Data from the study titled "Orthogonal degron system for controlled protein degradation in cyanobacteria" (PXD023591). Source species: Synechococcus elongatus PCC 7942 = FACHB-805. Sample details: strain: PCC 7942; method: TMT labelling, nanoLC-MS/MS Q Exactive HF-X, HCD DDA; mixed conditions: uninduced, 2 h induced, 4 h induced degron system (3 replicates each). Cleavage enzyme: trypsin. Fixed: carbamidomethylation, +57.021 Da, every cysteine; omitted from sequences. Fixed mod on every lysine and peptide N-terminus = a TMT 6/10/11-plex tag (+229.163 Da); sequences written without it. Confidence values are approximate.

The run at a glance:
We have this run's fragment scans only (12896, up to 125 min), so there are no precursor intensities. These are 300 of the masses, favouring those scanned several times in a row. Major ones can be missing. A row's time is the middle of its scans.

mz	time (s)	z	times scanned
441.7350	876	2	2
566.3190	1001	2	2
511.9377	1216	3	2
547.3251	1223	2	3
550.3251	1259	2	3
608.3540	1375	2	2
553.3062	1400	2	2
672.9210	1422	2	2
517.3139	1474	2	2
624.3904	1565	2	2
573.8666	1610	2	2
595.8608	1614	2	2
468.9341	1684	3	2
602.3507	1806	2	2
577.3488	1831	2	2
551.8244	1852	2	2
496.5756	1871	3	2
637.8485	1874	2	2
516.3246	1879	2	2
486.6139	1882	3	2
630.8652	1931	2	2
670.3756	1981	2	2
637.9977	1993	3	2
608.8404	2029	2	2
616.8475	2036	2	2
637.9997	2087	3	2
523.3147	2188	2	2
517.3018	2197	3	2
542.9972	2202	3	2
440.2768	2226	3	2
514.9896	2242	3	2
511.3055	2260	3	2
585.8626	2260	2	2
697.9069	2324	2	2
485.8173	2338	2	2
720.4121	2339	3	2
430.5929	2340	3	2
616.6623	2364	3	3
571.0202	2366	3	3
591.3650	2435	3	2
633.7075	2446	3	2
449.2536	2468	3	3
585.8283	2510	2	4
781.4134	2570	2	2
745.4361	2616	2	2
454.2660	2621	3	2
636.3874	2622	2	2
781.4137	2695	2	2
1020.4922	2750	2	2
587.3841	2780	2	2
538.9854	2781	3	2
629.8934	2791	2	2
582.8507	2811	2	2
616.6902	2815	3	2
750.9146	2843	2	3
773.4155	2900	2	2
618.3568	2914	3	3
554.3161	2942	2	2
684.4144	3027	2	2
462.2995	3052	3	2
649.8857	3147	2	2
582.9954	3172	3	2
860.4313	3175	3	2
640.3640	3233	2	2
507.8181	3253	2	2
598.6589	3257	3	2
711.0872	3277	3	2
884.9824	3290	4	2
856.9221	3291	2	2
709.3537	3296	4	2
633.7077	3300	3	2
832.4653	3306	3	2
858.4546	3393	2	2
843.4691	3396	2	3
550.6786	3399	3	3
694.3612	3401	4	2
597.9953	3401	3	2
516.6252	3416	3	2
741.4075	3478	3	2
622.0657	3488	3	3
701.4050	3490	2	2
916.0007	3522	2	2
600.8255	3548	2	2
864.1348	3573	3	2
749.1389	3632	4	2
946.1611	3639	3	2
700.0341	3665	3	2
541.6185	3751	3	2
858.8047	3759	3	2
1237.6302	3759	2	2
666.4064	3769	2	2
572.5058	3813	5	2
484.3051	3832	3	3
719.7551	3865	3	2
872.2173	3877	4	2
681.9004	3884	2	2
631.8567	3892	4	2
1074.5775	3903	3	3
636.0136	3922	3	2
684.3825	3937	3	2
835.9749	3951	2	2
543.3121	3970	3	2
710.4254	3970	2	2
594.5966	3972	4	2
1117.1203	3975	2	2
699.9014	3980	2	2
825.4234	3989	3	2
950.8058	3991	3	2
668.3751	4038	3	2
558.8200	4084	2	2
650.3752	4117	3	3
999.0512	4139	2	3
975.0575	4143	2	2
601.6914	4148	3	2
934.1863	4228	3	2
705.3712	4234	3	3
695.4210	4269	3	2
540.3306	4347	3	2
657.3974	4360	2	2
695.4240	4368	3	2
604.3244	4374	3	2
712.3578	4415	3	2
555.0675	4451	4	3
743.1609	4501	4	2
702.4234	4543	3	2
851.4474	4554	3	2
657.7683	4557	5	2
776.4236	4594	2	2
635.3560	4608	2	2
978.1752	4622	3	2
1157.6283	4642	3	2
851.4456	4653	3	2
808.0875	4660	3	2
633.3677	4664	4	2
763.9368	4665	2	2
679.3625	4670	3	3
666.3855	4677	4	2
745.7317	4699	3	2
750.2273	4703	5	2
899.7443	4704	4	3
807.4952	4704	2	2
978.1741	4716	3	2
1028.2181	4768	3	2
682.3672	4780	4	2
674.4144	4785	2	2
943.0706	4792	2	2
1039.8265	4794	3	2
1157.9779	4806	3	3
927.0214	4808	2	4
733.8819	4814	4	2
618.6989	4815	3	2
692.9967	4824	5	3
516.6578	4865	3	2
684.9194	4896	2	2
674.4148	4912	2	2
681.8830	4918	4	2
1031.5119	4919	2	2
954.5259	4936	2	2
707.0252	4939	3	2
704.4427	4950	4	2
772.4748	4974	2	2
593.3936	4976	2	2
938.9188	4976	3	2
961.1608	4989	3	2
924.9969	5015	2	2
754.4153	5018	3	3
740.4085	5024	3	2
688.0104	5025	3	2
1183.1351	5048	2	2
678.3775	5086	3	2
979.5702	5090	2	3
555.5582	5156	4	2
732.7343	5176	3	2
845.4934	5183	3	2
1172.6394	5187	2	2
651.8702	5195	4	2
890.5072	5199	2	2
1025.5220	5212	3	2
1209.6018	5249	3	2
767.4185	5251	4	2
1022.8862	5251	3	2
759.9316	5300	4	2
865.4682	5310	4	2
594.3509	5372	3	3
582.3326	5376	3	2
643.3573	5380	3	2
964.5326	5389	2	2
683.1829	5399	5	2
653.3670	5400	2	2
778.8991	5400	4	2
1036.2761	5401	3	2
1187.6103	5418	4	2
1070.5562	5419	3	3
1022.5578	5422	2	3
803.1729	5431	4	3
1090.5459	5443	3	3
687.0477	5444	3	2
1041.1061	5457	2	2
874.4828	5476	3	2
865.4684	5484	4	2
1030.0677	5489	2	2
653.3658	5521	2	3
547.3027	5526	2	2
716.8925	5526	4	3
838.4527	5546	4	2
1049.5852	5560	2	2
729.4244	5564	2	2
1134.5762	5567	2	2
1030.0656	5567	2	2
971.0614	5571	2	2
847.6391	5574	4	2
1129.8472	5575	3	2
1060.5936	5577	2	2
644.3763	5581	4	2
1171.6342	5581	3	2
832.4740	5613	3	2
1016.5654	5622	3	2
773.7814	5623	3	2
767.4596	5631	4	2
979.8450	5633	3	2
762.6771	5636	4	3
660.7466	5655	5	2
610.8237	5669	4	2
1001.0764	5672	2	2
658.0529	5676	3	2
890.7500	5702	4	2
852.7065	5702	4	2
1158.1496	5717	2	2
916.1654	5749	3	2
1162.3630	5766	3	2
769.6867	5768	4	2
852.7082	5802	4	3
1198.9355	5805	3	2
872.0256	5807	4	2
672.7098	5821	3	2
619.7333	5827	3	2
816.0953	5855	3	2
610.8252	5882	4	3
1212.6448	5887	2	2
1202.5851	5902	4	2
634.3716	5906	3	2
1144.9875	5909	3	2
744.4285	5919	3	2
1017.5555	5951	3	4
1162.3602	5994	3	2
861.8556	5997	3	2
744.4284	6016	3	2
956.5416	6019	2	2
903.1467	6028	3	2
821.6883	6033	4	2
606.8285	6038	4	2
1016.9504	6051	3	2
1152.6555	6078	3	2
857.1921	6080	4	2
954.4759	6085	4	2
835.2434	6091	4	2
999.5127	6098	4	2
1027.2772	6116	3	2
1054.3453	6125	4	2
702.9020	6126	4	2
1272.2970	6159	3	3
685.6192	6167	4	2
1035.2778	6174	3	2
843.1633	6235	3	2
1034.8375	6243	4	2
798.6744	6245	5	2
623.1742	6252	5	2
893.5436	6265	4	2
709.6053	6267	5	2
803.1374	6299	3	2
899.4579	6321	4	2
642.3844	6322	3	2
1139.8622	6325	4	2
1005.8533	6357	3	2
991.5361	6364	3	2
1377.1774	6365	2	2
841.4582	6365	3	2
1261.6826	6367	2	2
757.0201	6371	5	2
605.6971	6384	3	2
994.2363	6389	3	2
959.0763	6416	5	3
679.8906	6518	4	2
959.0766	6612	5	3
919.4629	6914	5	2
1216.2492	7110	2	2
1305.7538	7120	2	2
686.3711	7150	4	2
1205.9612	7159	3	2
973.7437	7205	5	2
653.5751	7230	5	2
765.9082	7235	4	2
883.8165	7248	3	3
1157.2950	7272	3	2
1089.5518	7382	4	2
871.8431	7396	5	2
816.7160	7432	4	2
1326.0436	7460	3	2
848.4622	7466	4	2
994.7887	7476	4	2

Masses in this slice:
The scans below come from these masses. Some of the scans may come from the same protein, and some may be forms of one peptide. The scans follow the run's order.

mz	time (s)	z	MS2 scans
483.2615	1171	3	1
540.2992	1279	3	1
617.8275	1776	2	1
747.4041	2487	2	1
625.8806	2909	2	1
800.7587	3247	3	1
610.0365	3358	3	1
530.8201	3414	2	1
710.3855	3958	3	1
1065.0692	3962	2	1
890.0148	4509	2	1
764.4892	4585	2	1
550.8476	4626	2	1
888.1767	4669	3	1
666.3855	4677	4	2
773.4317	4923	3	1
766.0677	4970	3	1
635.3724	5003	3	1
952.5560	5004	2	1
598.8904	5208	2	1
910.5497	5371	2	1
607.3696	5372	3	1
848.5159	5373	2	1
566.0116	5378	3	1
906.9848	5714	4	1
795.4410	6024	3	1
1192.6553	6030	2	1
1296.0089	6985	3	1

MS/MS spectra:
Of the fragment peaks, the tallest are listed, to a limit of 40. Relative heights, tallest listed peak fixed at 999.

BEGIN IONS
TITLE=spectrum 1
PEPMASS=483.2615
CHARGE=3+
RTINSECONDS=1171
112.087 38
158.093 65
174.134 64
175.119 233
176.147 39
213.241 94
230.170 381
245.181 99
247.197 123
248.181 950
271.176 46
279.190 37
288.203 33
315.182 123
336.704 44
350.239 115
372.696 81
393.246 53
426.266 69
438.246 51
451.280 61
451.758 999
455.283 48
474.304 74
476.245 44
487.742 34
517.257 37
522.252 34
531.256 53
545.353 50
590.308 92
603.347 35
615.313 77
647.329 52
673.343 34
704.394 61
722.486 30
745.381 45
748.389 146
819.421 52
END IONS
Annotation: y1+ +R = 175.119, y2+ +I = 288.203, y4+ +SV = 474.304, y5+ +E = 603.347, y6+ +T = 704.394, y7+ +D = 819.421, b4++ = 315.182, b5++ +D = 372.696, b7++ +TE = 487.742, b8++ +S = 531.256, y1-NH3+ = 158.093, y2-NH3+ = 271.176, b2-NH3+ = 426.266, b8-H2O++ = 522.252, imm(R-NH3) = 112.087, cleaved tag = 230.170
Rank 1: GRADDTESVIR [99%]

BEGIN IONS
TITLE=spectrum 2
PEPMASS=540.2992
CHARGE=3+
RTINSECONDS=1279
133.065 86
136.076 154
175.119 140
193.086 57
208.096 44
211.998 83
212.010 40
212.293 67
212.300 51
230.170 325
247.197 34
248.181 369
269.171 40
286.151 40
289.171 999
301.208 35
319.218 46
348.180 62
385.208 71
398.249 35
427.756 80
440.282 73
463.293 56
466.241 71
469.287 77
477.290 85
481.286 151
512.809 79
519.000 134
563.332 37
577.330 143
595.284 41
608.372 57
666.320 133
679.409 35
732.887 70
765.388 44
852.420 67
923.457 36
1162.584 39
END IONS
Annotation: y1+ +R = 175.119, y3+ +YQ = 466.241, y4+ +E = 595.284, y5+ +A = 666.320, y6+ +V = 765.388, y7+ +S = 852.420, y8+ +A = 923.457, y11+ +PAA = 1162.584, b1+ +A = 301.208, b7++ = 427.756, b8++ +V = 477.290, b9++ +A = 512.809, b10++ +E = 577.330, y2-NH3+ = 286.151, b2-NH3+ = 440.282, b3-NH3++ = 269.171, b4-NH3+ = 608.372, b5-NH3+ = 679.409, imm(Y) = 136.076, cleaved tag = 230.170
Rank 1: ARPAAASVAEYQR [99%]

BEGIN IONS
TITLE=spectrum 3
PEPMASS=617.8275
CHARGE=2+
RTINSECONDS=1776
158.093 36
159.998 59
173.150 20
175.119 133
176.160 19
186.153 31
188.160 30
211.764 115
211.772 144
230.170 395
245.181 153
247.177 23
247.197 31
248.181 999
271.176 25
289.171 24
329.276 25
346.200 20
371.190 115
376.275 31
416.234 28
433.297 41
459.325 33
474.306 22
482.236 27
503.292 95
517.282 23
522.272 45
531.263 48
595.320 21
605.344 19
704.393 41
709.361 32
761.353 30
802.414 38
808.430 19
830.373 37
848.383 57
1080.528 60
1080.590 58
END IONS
Relative to scan 1, the neutral mass is about 213.12 Da lighter. Shared peaks include scan 1's y1+, y4+ and y6+.
Annotation: y1+ +R = 175.119, y4+ +SVI = 474.306, y6+ +TE = 704.393, b2+ +AD = 416.234, b3+ +D = 531.263, b5+ +TE = 761.353, b6+ +S = 848.383, y1-NH3+ = 158.093, y2-NH3+ = 271.176, b6-H2O+ = 830.373, cleaved tag = 230.170
Rank 1: ADDTESVIR [90%]

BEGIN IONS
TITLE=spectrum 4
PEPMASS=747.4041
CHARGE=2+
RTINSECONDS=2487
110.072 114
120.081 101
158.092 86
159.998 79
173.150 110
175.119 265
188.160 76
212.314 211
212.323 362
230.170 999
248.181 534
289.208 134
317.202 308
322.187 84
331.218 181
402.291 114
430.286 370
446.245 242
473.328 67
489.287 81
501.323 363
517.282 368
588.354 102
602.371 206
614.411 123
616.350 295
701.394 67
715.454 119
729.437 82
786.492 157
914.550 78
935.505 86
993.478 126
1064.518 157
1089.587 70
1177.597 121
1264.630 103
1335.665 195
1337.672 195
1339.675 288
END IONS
Annotation: y1+ +R = 175.119, y9+ = 993.478, y10+ +A = 1064.518, y11+ +L = 1177.597, b1+ +S = 317.202, b2+ +L = 430.286, b3+ +A = 501.323, b4+ +T = 602.371, b5+ +L = 715.454, b6+ +A = 786.492, b7+ +Q = 914.550, y1-NH3+ = 158.092, a1+ = 289.208, a2+ = 402.291, a3+ = 473.328, cleaved tag = 230.170
Rank 1: SLATLAQTCGSR [99%]

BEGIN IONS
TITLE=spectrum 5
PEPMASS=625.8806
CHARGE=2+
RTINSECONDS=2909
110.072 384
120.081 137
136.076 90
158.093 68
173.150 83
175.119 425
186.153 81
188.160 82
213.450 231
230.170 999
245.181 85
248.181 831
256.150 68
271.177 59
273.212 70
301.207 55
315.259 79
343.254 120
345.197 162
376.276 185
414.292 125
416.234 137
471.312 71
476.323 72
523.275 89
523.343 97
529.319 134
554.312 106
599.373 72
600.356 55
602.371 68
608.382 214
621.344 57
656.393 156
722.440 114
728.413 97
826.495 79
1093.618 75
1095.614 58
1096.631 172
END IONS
Annotation: y1+ +K = 376.276, y2+ +F = 523.343, y4+ +AQ = 722.440, b1+ +D = 345.197, b2+ +A = 416.234, b3+ +I = 529.319, b4+ +A = 600.356, b5+ +Q = 728.413, imm(F) = 120.081, cleaved tag = 230.170
Rank 1: DAIAQFK [99%]

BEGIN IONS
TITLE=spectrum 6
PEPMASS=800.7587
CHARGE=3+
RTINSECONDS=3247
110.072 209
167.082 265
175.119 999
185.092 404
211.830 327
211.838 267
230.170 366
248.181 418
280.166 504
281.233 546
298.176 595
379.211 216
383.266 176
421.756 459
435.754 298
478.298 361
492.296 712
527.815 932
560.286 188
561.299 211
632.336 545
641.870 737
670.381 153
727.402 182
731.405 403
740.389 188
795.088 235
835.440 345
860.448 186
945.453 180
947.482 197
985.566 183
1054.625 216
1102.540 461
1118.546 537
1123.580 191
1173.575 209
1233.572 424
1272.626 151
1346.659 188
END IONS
Annotation: y1+ +R = 175.119, y5+ = 561.299, y6+ +A = 632.336, y7+ +V = 731.405, y8+ +E = 860.448, y9+ +S = 947.482, y11+ +GN = 1118.546, y12+ +D = 1233.572, y13+ +I = 1346.659, b4++ = 379.211, b5++ +L = 435.754, b6++ +L = 492.296, b7+ +A = 1054.625, b7++ = 527.815, b9++ +ID = 641.870, b10++ +G = 670.381, b11++ +N = 727.402, b13++ +SE = 835.440, b4-NH3+ = 740.389, precursor-NH3+++ = 795.088, cleaved tag = 230.170
Rank 1: DRQQLLAIDGNSEVAAVTDR [99%]

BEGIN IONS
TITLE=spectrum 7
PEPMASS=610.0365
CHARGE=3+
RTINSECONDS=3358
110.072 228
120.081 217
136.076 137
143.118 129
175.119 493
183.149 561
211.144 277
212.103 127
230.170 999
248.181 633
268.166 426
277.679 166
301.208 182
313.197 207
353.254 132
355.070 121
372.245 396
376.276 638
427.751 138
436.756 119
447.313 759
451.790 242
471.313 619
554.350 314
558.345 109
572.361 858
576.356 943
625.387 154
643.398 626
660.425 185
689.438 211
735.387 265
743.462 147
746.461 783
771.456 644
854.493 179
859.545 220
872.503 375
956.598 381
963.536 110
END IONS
Annotation: y1+ +K = 376.276, y2+ +A = 447.313, y3+ +E = 576.356, y4+ +I = 689.438, y5+ +G = 746.461, y6+ +L = 859.545, y7+ +P = 956.598, b1+ +A = 301.208, b2+ +A = 372.245, b3+ +V = 471.313, b4+ +T = 572.361, b5+ +A = 643.398, b6+ +Q = 771.456, b7+ +T = 872.503, y3-H2O+ = 558.345, b4-H2O+ = 554.350, b5-H2O+ = 625.387, b7-H2O+ = 854.493, a6+ = 743.462, PL-CO internal = 183.149, PL internal = 211.144, PLG internal = 268.166, cleaved tag = 230.170
Rank 1: AAVTAQTPLGIEAK [99%]

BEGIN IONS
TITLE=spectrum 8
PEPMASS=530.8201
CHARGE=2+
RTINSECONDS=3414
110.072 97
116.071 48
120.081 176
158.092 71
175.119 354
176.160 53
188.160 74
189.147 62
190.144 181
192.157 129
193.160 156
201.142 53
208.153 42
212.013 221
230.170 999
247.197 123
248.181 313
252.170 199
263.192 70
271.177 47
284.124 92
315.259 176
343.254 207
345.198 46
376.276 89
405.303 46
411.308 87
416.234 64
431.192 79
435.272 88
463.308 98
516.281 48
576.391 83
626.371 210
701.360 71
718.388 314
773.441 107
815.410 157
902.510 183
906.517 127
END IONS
Annotation: y1+ +R = 175.119, y3+ +FL = 435.272, y6+ +PGE = 718.388, b1+ +L = 343.254, b4+ +PGE = 626.371, b5+ +F = 773.441, y1-NH3+ = 158.092, y2-NH3+ = 271.177, y6-NH3+ = 701.360, a1+ = 315.259, PGE internal = 284.124, PGEF internal = 431.192, imm(F) = 120.081, cleaved tag = 230.170
Rank 1: LPGEFLR [99%]

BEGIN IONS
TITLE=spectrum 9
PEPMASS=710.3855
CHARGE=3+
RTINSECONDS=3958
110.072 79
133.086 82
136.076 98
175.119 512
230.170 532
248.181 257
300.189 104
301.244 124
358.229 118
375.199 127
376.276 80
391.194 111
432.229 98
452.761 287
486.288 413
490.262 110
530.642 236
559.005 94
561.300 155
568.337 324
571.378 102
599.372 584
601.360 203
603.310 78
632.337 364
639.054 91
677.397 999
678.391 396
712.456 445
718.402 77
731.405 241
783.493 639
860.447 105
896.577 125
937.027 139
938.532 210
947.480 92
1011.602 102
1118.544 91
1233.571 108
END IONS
Compared with scan 6, the neutral mass is about 271.12 Da lighter. Recurring here: that scan's y1+, y5+, y6+, y7+, y8+, y9+, y11+ and y12+. Shifted by that mass: scan 6's b7+ to 783.493 (b5+ here).
Annotation: y1+ +R = 175.119, y3+ +TD = 391.194, y4+ +V = 490.262, y5+ +A = 561.300, y6+ +A = 632.337, y7+ +V = 731.405, y8+ +E = 860.447, y9+ +S = 947.480, y11+ +GN = 1118.544, y12+ +D = 1233.571, b1+ +Q = 358.229, b2+ +Q = 486.288, b3+ +L = 599.372, b4+ +L = 712.456, b5+ +A = 783.493, b6+ +I = 896.577, b7+ +D = 1011.602, a3+ = 571.378, cleaved tag = 230.170
Rank 1: QQLLAIDGNSEVAAVTDR [99%]

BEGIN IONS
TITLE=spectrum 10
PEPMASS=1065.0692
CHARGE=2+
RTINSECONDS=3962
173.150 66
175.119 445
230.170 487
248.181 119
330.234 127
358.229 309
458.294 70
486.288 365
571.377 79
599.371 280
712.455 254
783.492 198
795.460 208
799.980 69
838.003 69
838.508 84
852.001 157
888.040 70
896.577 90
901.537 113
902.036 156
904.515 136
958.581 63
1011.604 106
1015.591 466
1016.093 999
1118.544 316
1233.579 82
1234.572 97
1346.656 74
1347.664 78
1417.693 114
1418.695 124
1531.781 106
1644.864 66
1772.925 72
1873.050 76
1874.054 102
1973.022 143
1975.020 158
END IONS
The same neutral mass as scan 9, at another charge and at about the same time. Shared peaks include that scan's b3+, b4+, b5+, b6+, b7+, y1+, y11+ and y12+.
Annotation: y1+ +R = 175.119, y11+ = 1118.544, y12+ +D = 1233.579, y13+ +I = 1346.656, y14+ +A = 1417.693, b1+ +Q = 358.229, b2+ +Q = 486.288, b3+ +L = 599.371, b4+ +L = 712.455, b5+ +A = 783.492, b6+ +I = 896.577, b7+ +D = 1011.604, a1+ = 330.234, a2+ = 458.294, a3+ = 571.377, cleaved tag = 230.170, y12+ isotope = 1234.572, y13+ isotope = 1347.664, y14+ isotope = 1418.695
Rank 1: QQLLAIDGNSEVAAVTDR [90%]

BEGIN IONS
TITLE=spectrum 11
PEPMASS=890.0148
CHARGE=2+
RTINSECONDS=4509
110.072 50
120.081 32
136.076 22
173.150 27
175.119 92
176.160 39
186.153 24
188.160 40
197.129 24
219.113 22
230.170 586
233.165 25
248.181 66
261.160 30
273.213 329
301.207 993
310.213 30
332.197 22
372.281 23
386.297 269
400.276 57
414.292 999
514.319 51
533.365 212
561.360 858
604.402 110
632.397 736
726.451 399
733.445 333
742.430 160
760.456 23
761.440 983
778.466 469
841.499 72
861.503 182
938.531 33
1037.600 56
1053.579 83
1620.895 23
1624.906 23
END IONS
Annotation: y1+ +R = 175.119, y6+ = 726.451, y8+ +PD = 938.531, y9+ +V = 1037.600, b1+ +A = 301.207, b2+ +V = 400.276, b3+ +N = 514.319, b5+ +LD = 742.430, b6+ +V = 841.499, b8+ +PD = 1053.579, a1+ = 273.213, a2+ = 372.281, PVI internal = 310.213, cleaved tag = 230.170
Rank 1: AVNLDVPDPVIIER [99%]

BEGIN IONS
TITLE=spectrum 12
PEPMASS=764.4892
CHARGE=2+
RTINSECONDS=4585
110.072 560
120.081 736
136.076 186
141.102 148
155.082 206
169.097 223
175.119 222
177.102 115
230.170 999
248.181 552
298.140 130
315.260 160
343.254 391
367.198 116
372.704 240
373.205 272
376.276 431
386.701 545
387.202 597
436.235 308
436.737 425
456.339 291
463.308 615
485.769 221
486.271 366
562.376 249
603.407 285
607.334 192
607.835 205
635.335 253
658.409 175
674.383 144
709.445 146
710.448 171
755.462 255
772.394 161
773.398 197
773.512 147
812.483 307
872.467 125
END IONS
Annotation: y1+ +K = 376.276, y5+ = 658.409, y6+ +P = 755.462, y7+ +G = 812.483, b1+ +L = 343.254, b2+ +I = 456.339, b3+ +F = 603.407, b5+ +LG = 773.512, a1+ = 315.260, imm(F) = 120.081, cleaved tag = 230.170
Rank 1: LIFLGPPGAGK [99%]
Likely also present: GQYGHVVIELEPAEPGTGFEFVSK (4+, m/z 762.91): y2+ = 463.308, y3+ = 562.376, b4+ = 635.335, y4+ = 709.445, b5+ = 772.394

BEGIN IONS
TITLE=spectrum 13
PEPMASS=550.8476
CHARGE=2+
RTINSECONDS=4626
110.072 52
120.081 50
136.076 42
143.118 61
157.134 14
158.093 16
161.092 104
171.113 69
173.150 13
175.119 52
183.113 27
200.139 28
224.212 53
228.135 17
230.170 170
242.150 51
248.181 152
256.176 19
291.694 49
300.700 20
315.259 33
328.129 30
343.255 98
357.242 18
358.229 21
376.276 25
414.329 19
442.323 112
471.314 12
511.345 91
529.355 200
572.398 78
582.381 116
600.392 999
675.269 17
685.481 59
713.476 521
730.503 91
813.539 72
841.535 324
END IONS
Annotation: y2+ +AA = 161.092, b1+ +L = 343.255, b2+ +V = 442.323, b3+ +S = 529.355, b4+ +A = 600.392, b5+ +L = 713.476, b6+ +Q = 841.535, y3-H2O+ = 242.150, b3-H2O+ = 511.345, b4-H2O+ = 582.381, a1+ = 315.259, a2+ = 414.329, a4+ = 572.398, a5+ = 685.481, a6+ = 813.539, VA-CO internal = 143.118, VA internal = 171.113, QV-CO internal = 200.139, QV internal = 228.135, cleaved tag = 230.170
Rank 1: LVSALQVAA [99%]

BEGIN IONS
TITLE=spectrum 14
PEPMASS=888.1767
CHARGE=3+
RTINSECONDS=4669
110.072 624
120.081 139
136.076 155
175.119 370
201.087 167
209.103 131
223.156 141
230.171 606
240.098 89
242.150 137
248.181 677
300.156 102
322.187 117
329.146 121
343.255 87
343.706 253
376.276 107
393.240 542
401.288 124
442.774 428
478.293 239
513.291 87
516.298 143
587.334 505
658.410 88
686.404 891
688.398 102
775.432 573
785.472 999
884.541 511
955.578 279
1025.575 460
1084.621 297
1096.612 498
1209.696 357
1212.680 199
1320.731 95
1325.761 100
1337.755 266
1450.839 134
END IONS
Annotation: y1+ +R = 175.119, y3+ +LL = 401.288, y6+ +TGE = 688.398, y7+ +S = 775.432, y9+ +HI = 1025.575, y9++ = 513.291, y10+ +A = 1096.612, y11+ +L = 1209.696, y12+ +Q = 1337.755, y13+ +L = 1450.839, b3+ +GTQ = 516.298, b4+ +A = 587.334, b5+ +V = 686.404, b6+ +V = 785.472, b7+ +V = 884.541, b8+ +A = 955.578, b9+ +E = 1084.621, b10+ +Q = 1212.680, b11+ +L = 1325.761, y12-NH3+ = 1320.731, a5+ = 658.410, AE internal = 201.087, AH internal = 209.103, QL internal = 242.150, VAE internal = 300.156, LAH internal = 322.187, AEQ internal = 329.146, imm(H) = 110.072, cleaved tag = 230.171
Rank 1: GTQAVVVAEQLQLAHISTGELLR [99%]

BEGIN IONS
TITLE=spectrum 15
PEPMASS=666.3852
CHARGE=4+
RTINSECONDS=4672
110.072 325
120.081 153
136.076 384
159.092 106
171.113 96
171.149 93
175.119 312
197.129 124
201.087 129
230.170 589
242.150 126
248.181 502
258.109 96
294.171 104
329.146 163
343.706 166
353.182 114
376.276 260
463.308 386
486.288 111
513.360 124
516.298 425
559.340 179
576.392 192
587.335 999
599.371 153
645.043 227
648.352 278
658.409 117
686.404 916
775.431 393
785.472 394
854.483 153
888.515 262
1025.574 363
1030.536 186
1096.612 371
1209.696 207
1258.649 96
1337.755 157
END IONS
Same neutral mass as scan 14, in a different charge state and at about the same time. Shared peaks include scan 14's b5+, b6+, y1+, y7+, y9+, y10+, y11+ and y12+.
Annotation: y1+ +R = 175.119, y7+ = 775.431, y8+ +I = 888.515, y9+ +H = 1025.574, y10+ +A = 1096.612, y11+ +L = 1209.696, y12+ +Q = 1337.755, b3+ +GTQ = 516.298, b4+ +A = 587.335, b5+ +V = 686.404, b6+ +V = 785.472, a4+ = 559.340, a5+ = 658.409, AV internal = 171.113, AE internal = 201.087, QL internal = 242.150, EQ internal = 258.109, AEQ internal = 329.146, imm(H) = 110.072, cleaved tag = 230.170
Rank 1: GTQAVVVAEQLQLAHISTGELLR [99%]

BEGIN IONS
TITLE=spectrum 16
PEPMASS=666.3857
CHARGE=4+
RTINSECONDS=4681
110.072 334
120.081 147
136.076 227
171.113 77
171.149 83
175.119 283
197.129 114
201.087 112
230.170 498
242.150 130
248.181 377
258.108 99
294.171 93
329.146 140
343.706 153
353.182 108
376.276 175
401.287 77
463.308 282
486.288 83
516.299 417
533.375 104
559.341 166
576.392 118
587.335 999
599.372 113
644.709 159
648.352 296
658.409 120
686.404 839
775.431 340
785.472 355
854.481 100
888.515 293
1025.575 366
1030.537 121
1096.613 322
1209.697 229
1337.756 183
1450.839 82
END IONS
Same precursor as scan 15 and at about the same time. The peaks in common include that scan's b6+, y1+, y7+, y8+, y9+, y10+, y11+ and y12+.
Annotation: y1+ +R = 175.119, y3+ +LL = 401.287, y7+ = 775.431, y8+ +I = 888.515, y9+ +H = 1025.575, y10+ +A = 1096.613, y11+ +L = 1209.697, y12+ +Q = 1337.756, y13+ +L = 1450.839, y15++ +EQ = 854.481, b3+ +GTQ = 516.299, b4+ +A = 587.335, b5+ +V = 686.404, b6+ +V = 785.472, a4+ = 559.341, a5+ = 658.409, AV internal = 171.113, AE internal = 201.087, QL internal = 242.150, EQ internal = 258.108, AEQ internal = 329.146, imm(H) = 110.072, cleaved tag = 230.170
Rank 1: GTQAVVVAEQLQLAHISTGELLR [99%]

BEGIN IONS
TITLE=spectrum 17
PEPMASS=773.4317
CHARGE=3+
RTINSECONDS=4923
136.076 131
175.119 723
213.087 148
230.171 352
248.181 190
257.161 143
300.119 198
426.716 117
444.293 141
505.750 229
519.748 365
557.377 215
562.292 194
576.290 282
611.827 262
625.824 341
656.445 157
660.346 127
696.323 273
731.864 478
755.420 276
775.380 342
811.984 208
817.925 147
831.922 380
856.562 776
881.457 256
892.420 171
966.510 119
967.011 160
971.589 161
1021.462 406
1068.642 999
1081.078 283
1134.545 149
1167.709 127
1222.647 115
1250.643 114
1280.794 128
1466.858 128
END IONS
Annotation: y1+ +R = 175.119, y4+ +GLV = 444.293, y5+ +L = 557.377, y6+ +V = 656.445, y8+ +SL = 856.562, y9+ +D = 971.589, y10+ +P = 1068.642, y11+ +V = 1167.709, y12+ +L = 1280.794, y14+ +GE = 1466.858, y15++ +R = 811.984, b4+ = 696.323, b5++ +R = 426.716, b7++ +GE = 519.748, b8++ +L = 576.290, b9+ +V = 1250.643, b9++ = 625.824, b11++ +PD = 731.864, b12++ +S = 775.380, b13++ +L = 831.922, b14++ +V = 881.457, b16++ +LG = 966.510, y2-NH3+ = 257.161, b6-NH3+ = 892.420, b7-NH3+ = 1021.462, b8-NH3+ = 1134.545, a9+ = 1222.647, PD internal = 213.087, PDS internal = 300.119, imm(Y) = 136.076, cleaved tag = 230.171, b16++ isotope = 967.011
Rank 1: GYMDRGELVPDSLVLGLVR [99%]

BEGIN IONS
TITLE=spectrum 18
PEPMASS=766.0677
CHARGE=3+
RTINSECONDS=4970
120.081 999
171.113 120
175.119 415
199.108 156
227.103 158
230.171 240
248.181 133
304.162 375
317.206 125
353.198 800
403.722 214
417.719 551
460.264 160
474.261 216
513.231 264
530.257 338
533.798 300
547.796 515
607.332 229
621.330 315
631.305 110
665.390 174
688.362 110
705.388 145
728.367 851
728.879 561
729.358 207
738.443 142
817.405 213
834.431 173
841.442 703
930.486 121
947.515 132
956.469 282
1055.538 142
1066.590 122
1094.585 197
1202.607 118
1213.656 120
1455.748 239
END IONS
Annotation: y1+ +R = 175.119, y2+ +E = 304.162, y4+ +PE = 530.257, y5+ +T = 631.305, y7+ +LP = 841.442, y8+ +D = 956.469, y9+ +V = 1055.538, y10+ +F = 1202.607, b4+ = 705.388, b4++ = 353.198, b5+ +E = 834.431, b5++ = 417.719, b6+ +I = 947.515, b6++ = 474.261, b7+ +F = 1094.585, b7++ = 547.796, b8++ +F = 621.330, b10+ +VD = 1455.748, y4-NH3+ = 513.231, b4-NH3+ = 688.362, b5-NH3+ = 817.405, b6-NH3+ = 930.486, a7+ = 1066.590, PT-CO internal = 171.113, PT internal = 199.108, PE internal = 227.103, imm(F) = 120.081, cleaved tag = 230.171
Rank 1: GRFDEIFFVDLPTPEER [99%]

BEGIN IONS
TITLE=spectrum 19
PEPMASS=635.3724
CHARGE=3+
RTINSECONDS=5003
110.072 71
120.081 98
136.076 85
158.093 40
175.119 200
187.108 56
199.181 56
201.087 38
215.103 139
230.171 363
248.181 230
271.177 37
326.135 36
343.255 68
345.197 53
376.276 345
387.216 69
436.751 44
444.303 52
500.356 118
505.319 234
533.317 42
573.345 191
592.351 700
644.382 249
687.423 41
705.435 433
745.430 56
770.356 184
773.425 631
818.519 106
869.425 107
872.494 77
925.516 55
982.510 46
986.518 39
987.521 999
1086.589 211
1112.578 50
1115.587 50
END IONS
Annotation: y1+ +K = 376.276, y2+ +E = 505.319, y3+ +S = 592.351, y4+ +L = 705.435, y5+ +I = 818.519, b1+ +L = 343.255, b2+ +T = 444.303, b3+ +E = 573.345, b4+ +A = 644.382, b5+ +E = 773.425, b6+ +V = 872.494, b7+ +D = 987.521, b8+ +V = 1086.589, y4-H2O+ = 687.423, a5+ = 745.430, VD-CO internal = 187.108, EA internal = 201.087, VD internal = 215.103, cleaved tag = 230.171
Rank 1: LTEAEVDVILSEK [99%]

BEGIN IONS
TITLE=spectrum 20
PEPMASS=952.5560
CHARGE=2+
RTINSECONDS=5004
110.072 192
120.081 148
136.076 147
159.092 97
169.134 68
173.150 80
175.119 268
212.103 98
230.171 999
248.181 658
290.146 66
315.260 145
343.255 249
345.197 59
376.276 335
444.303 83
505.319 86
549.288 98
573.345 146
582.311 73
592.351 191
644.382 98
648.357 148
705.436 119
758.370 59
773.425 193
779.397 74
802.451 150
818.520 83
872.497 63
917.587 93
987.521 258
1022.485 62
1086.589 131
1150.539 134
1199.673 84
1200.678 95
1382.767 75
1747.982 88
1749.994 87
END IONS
The same neutral mass as scan 19, at another charge and at about the same time. Recurring here: that scan's b6+, b7+, b8+, y1+, y2+, y3+, y4+ and y5+.
Annotation: y1+ +K = 376.276, y2+ +E = 505.319, y3+ +S = 592.351, y4+ +L = 705.436, y5+ +I = 818.520, y6+ +V = 917.587, b1+ +L = 343.255, b2+ +T = 444.303, b3+ +E = 573.345, b4+ +A = 644.382, b5+ +E = 773.425, b6+ +V = 872.497, b7+ +D = 987.521, b8+ +V = 1086.589, b9+ +I = 1199.673, a1+ = 315.260, cleaved tag = 230.171, b9+ isotope = 1200.678
Rank 1: LTEAEVDVILSEK [99%]

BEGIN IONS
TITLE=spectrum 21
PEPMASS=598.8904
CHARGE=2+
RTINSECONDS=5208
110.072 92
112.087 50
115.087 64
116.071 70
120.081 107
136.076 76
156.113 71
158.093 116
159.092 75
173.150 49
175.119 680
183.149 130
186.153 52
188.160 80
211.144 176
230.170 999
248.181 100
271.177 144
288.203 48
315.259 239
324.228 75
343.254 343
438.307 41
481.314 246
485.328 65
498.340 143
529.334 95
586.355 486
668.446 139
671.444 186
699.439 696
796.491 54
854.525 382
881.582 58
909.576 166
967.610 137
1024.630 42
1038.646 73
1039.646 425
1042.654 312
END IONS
Annotation: y1+ +R = 175.119, y2+ +L = 288.203, y4+ +PL = 498.340, y6+ +GL = 668.446, y7+ +W = 854.525, b1+ +L = 343.254, b2+ +W = 529.334, b3+ +G = 586.355, b4+ +L = 699.439, b5+ +P = 796.491, b6+ +L = 909.576, y1-NH3+ = 158.093, y2-NH3+ = 271.177, y4-NH3+ = 481.314, a1+ = 315.259, a4+ = 671.444, a6+ = 881.582, LP-CO internal = 183.149, LP internal = 211.144, LPL internal = 324.228, imm(R-NH3) = 112.087, imm(W) = 159.092, cleaved tag = 230.170
Rank 1: LWGLPLLR [99%]

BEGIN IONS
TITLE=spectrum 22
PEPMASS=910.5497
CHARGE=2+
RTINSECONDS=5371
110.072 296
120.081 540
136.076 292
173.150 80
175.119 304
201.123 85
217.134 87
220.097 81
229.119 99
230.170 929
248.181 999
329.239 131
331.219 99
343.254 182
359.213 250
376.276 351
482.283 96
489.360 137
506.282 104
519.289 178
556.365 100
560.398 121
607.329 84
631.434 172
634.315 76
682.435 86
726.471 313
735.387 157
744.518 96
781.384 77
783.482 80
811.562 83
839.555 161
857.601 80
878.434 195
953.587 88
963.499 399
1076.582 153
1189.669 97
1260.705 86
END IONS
Annotation: y1+ +K = 376.276, y2+ +I = 489.360, y3+ +A = 560.398, y4+ +A = 631.434, y5+ +I = 744.518, y6+ +I = 857.601, b1+ +E = 359.213, b2+ +F = 506.282, b3+ +T = 607.329, b4+ +Q = 735.387, b6+ +LD = 963.499, b7+ +I = 1076.582, b8+ +I = 1189.669, b9+ +A = 1260.705, a1+ = 331.219, imm(F) = 120.081, cleaved tag = 230.170
Rank 1: EFTQLDIIAAIK [99%]

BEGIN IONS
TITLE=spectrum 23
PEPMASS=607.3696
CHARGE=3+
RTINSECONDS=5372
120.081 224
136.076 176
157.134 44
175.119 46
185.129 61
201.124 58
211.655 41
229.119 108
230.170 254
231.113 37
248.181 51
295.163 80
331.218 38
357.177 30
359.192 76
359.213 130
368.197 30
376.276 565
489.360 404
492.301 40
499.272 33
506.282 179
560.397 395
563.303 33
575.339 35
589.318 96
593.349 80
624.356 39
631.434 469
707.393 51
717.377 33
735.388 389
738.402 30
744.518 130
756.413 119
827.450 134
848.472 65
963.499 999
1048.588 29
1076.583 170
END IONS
The same neutral mass as scan 22, in a different charge state and at about the same time. The peaks in common include that scan's b4+, b6+, b7+, y1+, y2+, y3+, y4+ and y5+.
Annotation: y1+ +K = 376.276, y2+ +I = 489.360, y3+ +A = 560.397, y4+ +A = 631.434, y5+ +I = 744.518, b1+ +E = 359.213, b2+ +F = 506.282, b4+ +TQ = 735.388, b5+ +L = 848.472, b6+ +D = 963.499, b7+ +I = 1076.583, b3-H2O+ = 589.318, b4-H2O+ = 717.377, a1+ = 331.218, a4+ = 707.393, a7+ = 1048.588, IA-CO internal = 157.134, IA internal = 185.129, LD-CO internal = 201.124, LD internal = 229.119, QLD internal = 357.177, imm(F) = 120.081, cleaved tag = 230.170
Rank 1: EFTQLDIIAAIK [99%]

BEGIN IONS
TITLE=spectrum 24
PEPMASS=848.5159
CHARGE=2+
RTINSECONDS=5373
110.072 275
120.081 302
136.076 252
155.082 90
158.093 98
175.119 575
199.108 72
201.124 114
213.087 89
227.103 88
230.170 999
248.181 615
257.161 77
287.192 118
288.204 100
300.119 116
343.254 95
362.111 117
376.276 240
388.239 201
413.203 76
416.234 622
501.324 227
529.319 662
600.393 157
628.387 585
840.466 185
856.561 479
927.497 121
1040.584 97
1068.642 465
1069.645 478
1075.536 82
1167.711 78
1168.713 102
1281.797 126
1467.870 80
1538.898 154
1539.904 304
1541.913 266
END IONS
Compared with scan 17, the neutral mass is about 622.26 Da lighter. Shared peaks include that scan's y1+, y8+, y10+ and y11+. Shifted by that mass: scan 17's b9+ to 628.387 (b4+ here).
Annotation: y1+ +R = 175.119, y8+ = 856.561, y10+ +PD = 1068.642, y11+ +V = 1167.711, b1+ +G = 287.192, b2+ +E = 416.234, b3+ +L = 529.319, b4+ +V = 628.387, b6+ +PD = 840.466, b7+ +S = 927.497, b8+ +L = 1040.584, y1-NH3+ = 158.093, y2-NH3+ = 257.161, a2+ = 388.239, a3+ = 501.324, a4+ = 600.393, SL internal = 201.124, PD internal = 213.087, PDS internal = 300.119, PDSL internal = 413.203, cleaved tag = 230.170, y10+ isotope = 1069.645, y11+ isotope = 1168.713
Rank 1: GELVPDSLVLGLVR [99%]

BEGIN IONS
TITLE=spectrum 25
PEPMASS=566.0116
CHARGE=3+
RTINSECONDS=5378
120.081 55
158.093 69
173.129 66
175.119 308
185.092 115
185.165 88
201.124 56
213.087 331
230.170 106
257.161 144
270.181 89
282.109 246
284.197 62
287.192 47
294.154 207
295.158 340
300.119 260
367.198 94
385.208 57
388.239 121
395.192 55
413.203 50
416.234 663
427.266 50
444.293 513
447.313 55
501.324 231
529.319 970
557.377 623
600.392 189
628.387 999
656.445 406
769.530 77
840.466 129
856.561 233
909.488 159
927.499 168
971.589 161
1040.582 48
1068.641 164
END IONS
Same neutral mass as scan 24, in a different charge state and at about the same time. Shared peaks include that scan's b3+, b4+, b6+, b7+, b8+, y1+, y8+ and y10+.
Annotation: y1+ +R = 175.119, y4+ +GLV = 444.293, y5+ +L = 557.377, y6+ +V = 656.445, y7+ +L = 769.530, y8+ +S = 856.561, y9+ +D = 971.589, y10+ +P = 1068.641, b1+ +G = 287.192, b2+ +E = 416.234, b3+ +L = 529.319, b4+ +V = 628.387, b6+ +PD = 840.466, b7+ +S = 927.499, b8+ +L = 1040.582, y1-NH3+ = 158.093, y2-NH3+ = 257.161, y4-NH3+ = 427.266, b7-H2O+ = 909.488, a2+ = 388.239, a3+ = 501.324, a4+ = 600.392, SL-CO internal = 173.129, PD-CO internal = 185.092, SL internal = 201.124, PD internal = 213.087, VLG internal = 270.181, PDS-H2O internal = 282.109, LGL internal = 284.197, PDS internal = 300.119, PDSL internal = 413.203, cleaved tag = 230.170
Rank 1: GELVPDSLVLGLVR [99%]

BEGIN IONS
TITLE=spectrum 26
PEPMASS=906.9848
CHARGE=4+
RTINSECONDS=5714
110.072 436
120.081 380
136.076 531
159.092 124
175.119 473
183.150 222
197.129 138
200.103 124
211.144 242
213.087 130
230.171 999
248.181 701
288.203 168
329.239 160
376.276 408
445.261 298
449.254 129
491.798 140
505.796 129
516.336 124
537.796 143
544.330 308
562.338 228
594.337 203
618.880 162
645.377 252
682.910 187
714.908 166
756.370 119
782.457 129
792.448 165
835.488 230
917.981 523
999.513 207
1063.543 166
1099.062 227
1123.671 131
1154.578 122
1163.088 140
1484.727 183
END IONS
Annotation: y1+ +R = 175.119, y12++ = 756.370, y15++ +PLI = 917.981, y16++ +Y = 999.513, y17++ +Q = 1063.543, y18++ +A = 1099.062, y19++ +Q = 1163.088, b7++ = 537.796, b8++ +L = 594.337, b10++ +LQ = 714.908, y19-NH3++ = 1154.578, b8-CH4SO+ = 1123.671, imm(Y) = 136.076, cleaved tag = 230.171
Rank 1: M(ox)REELGILLQAQYPLIYLITSEEERSER [90%]

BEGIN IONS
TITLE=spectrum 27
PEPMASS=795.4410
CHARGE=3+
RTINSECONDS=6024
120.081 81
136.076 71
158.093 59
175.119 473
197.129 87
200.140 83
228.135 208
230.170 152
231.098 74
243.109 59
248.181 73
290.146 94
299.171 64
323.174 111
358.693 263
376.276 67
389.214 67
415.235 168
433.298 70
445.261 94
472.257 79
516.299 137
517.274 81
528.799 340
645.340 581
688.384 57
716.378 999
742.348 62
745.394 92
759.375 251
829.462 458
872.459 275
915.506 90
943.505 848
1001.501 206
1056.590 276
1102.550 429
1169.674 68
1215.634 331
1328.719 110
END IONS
Annotation: y1+ +R = 175.119, y2+ +D = 290.146, y3+ +V = 389.214, y4+ +Q = 517.274, y6+ +NQ = 759.375, y7+ +I = 872.459, y8+ +E = 1001.501, y9+ +T = 1102.550, y10+ +L = 1215.634, y11+ +L = 1328.719, b2+ +SQ = 445.261, b3+ +A = 516.299, b4+ +E = 645.340, b5+ +A = 716.378, b6+ +L = 829.462, b7+ +N = 943.505, b8+ +L = 1056.590, b9+ +L = 1169.674, y1-NH3+ = 158.093, y6-NH3+ = 742.348, a5+ = 688.384, a7+ = 915.506, LN-CO internal = 200.140, LN internal = 228.135, TE internal = 231.098, NQ internal = 243.109, ALN internal = 299.171, cleaved tag = 230.170
Rank 1: SQAEALNLLLTEINQQVDR [90%]; alternatively SQAEALNLLLTEIQNQVDR [5%]
The peaks leave doubt about the order of one residue pair.

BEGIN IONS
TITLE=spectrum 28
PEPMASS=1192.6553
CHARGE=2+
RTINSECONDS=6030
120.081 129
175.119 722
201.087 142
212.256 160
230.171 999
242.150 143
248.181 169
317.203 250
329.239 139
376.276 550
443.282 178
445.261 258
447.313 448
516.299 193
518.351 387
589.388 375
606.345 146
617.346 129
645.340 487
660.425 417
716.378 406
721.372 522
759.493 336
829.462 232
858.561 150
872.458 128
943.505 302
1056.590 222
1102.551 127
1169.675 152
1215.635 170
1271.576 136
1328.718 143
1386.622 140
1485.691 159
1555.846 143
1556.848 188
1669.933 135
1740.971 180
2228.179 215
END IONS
The same neutral mass as scan 27, at another charge and at about the same time. The peaks in common include that scan's b7+, b8+, b9+, y1+, y7+, y9+, y10+ and y11+.
Annotation: y1+ +R = 175.119, y7+ = 872.458, y9+ +TE = 1102.551, y10+ +L = 1215.635, y11+ +L = 1328.718, y13+ +NL = 1555.846, b1+ +S = 317.203, b2+ +Q = 445.261, b3+ +A = 516.299, b4+ +E = 645.340, b5+ +A = 716.378, b6+ +L = 829.462, b7+ +N = 943.505, b8+ +L = 1056.590, b9+ +L = 1169.675, a4+ = 617.346, cleaved tag = 230.171, y13+ isotope = 1556.848
Rank 1: SQAEALNLLLTEINQQVDR [95%]

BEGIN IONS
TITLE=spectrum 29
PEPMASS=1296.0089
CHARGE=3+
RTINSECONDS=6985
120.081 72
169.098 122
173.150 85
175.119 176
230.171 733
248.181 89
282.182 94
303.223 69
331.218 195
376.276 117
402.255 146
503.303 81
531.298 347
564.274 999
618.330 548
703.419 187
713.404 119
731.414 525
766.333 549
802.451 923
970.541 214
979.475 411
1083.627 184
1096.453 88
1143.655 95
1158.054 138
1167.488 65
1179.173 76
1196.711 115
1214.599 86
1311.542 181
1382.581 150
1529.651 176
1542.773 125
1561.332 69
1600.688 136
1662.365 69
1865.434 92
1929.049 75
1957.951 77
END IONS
Annotation: y1+ +R = 175.119, y6+ = 564.274, y8+ +SD = 766.333, y12+ = 1096.453, y13+ +A = 1167.488, y15+ +GS = 1311.542, y16+ +A = 1382.581, y17+ +F = 1529.651, y18+ +A = 1600.688, y19+ +K = 1957.951, y19++ = 979.475, y22++ +ELD = 1158.054, y29++ = 1542.773, b1+ +T = 331.218, b2+ +A = 402.255, b3+ +E = 531.298, b4+ +S = 618.330, b5+ +I = 731.414, b6+ +A = 802.451, b8+ +PA = 970.541, b9+ +I = 1083.627, b10+ +L = 1196.711, b16+ = 1929.049, b17++ +K = 1143.655, b18++ +A = 1179.173, b5-H2O+ = 713.404, a1+ = 303.223, a3+ = 503.303, a5+ = 703.419, AP internal = 169.098, IAP internal = 282.182, imm(F) = 120.081, cleaved tag = 230.171
Rank 1: TAESIAPAILFIDELDKAFAGSAGSADSDGGTSSR [90%]

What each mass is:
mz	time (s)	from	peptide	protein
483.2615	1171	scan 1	GRADDTESVIR	adk
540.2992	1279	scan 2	ARPAAASVAEYQR	Uncharacterized AAA domain-containing protein ycf46 (Q31R70)
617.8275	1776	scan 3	ADDTESVIR	adk
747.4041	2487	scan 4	SLATLAQTCGSR	Uncharacterized AAA domain-containing protein ycf46 (Q31R70)
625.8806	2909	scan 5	DAIAQFK	Uncharacterized AAA domain-containing protein ycf46 (Q31R70)
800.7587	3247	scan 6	DRQQLLAIDGNSEVAAVTDR	adk
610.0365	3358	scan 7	AAVTAQTPLGIEAK	adk
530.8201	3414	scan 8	LPGEFLR	Uncharacterized AAA domain-containing protein ycf46 (Q31R70)
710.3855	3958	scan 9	QQLLAIDGNSEVAAVTDR	adk
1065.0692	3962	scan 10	QQLLAIDGNSEVAAVTDR	adk
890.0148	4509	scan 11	AVNLDVPDPVIIER	adk
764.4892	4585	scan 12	LIFLGPPGAGK	adk
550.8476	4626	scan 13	LVSALQVAA	adk
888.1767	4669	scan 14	GTQAVVVAEQLQLAHISTGELLR	adk
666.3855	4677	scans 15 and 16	GTQAVVVAEQLQLAHISTGELLR	adk
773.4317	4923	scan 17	GYMDRGELVPDSLVLGLVR	adk
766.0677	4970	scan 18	GRFDEIFFVDLPTPEER	Uncharacterized AAA domain-containing protein ycf46 (Q31R70)
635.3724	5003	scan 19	LTEAEVDVILSEK	Uncharacterized AAA domain-containing protein ycf46 (Q31R70)
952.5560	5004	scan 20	LTEAEVDVILSEK	Uncharacterized AAA domain-containing protein ycf46 (Q31R70)
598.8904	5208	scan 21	LWGLPLLR	Uncharacterized AAA domain-containing protein ycf46 (Q31R70)
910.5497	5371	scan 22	EFTQLDIIAAIK	Uncharacterized AAA domain-containing protein ycf46 (Q31R70)
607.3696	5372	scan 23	EFTQLDIIAAIK	Uncharacterized AAA domain-containing protein ycf46 (Q31R70)
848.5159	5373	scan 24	GELVPDSLVLGLVR	adk
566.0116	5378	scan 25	GELVPDSLVLGLVR	adk
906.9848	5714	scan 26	M(ox)REELGILLQAQYPLIYLITSEEERSER	Uncharacterized AAA domain-containing protein ycf46 (Q31R70)
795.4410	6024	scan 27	SQAEALNLLLTEINQQVDR	adk
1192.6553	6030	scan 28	SQAEALNLLLTEINQQVDR	adk
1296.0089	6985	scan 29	TAESIAPAILFIDELDKAFAGSAGSADSDGGTSSR	Uncharacterized AAA domain-containing protein ycf46 (Q31R70)

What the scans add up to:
- Scans 1, 3, 6, 7, 9, 10, 11, 12, 13, 14, 15, 16, 17, 24, 25, 27 and 28: 12 peptides of Adenylate kinase (adk, Q31L26). These scans cover residues 4-70, 92-124, 129-139 and 158-186 of its 186 residues.
- Scans 2, 4, 5, 8, 18, 19, 20, 21, 22, 23, 26 and 29: 10 peptides of Uncharacterized AAA domain-containing protein ycf46 (Synpcc7942_0417, Q31R70). These scans cover residues 1-40, 104-110, 196-208, 282-289, 314-348, 376-382, 384-400, 452-463 and 487-499 of its 502 residues.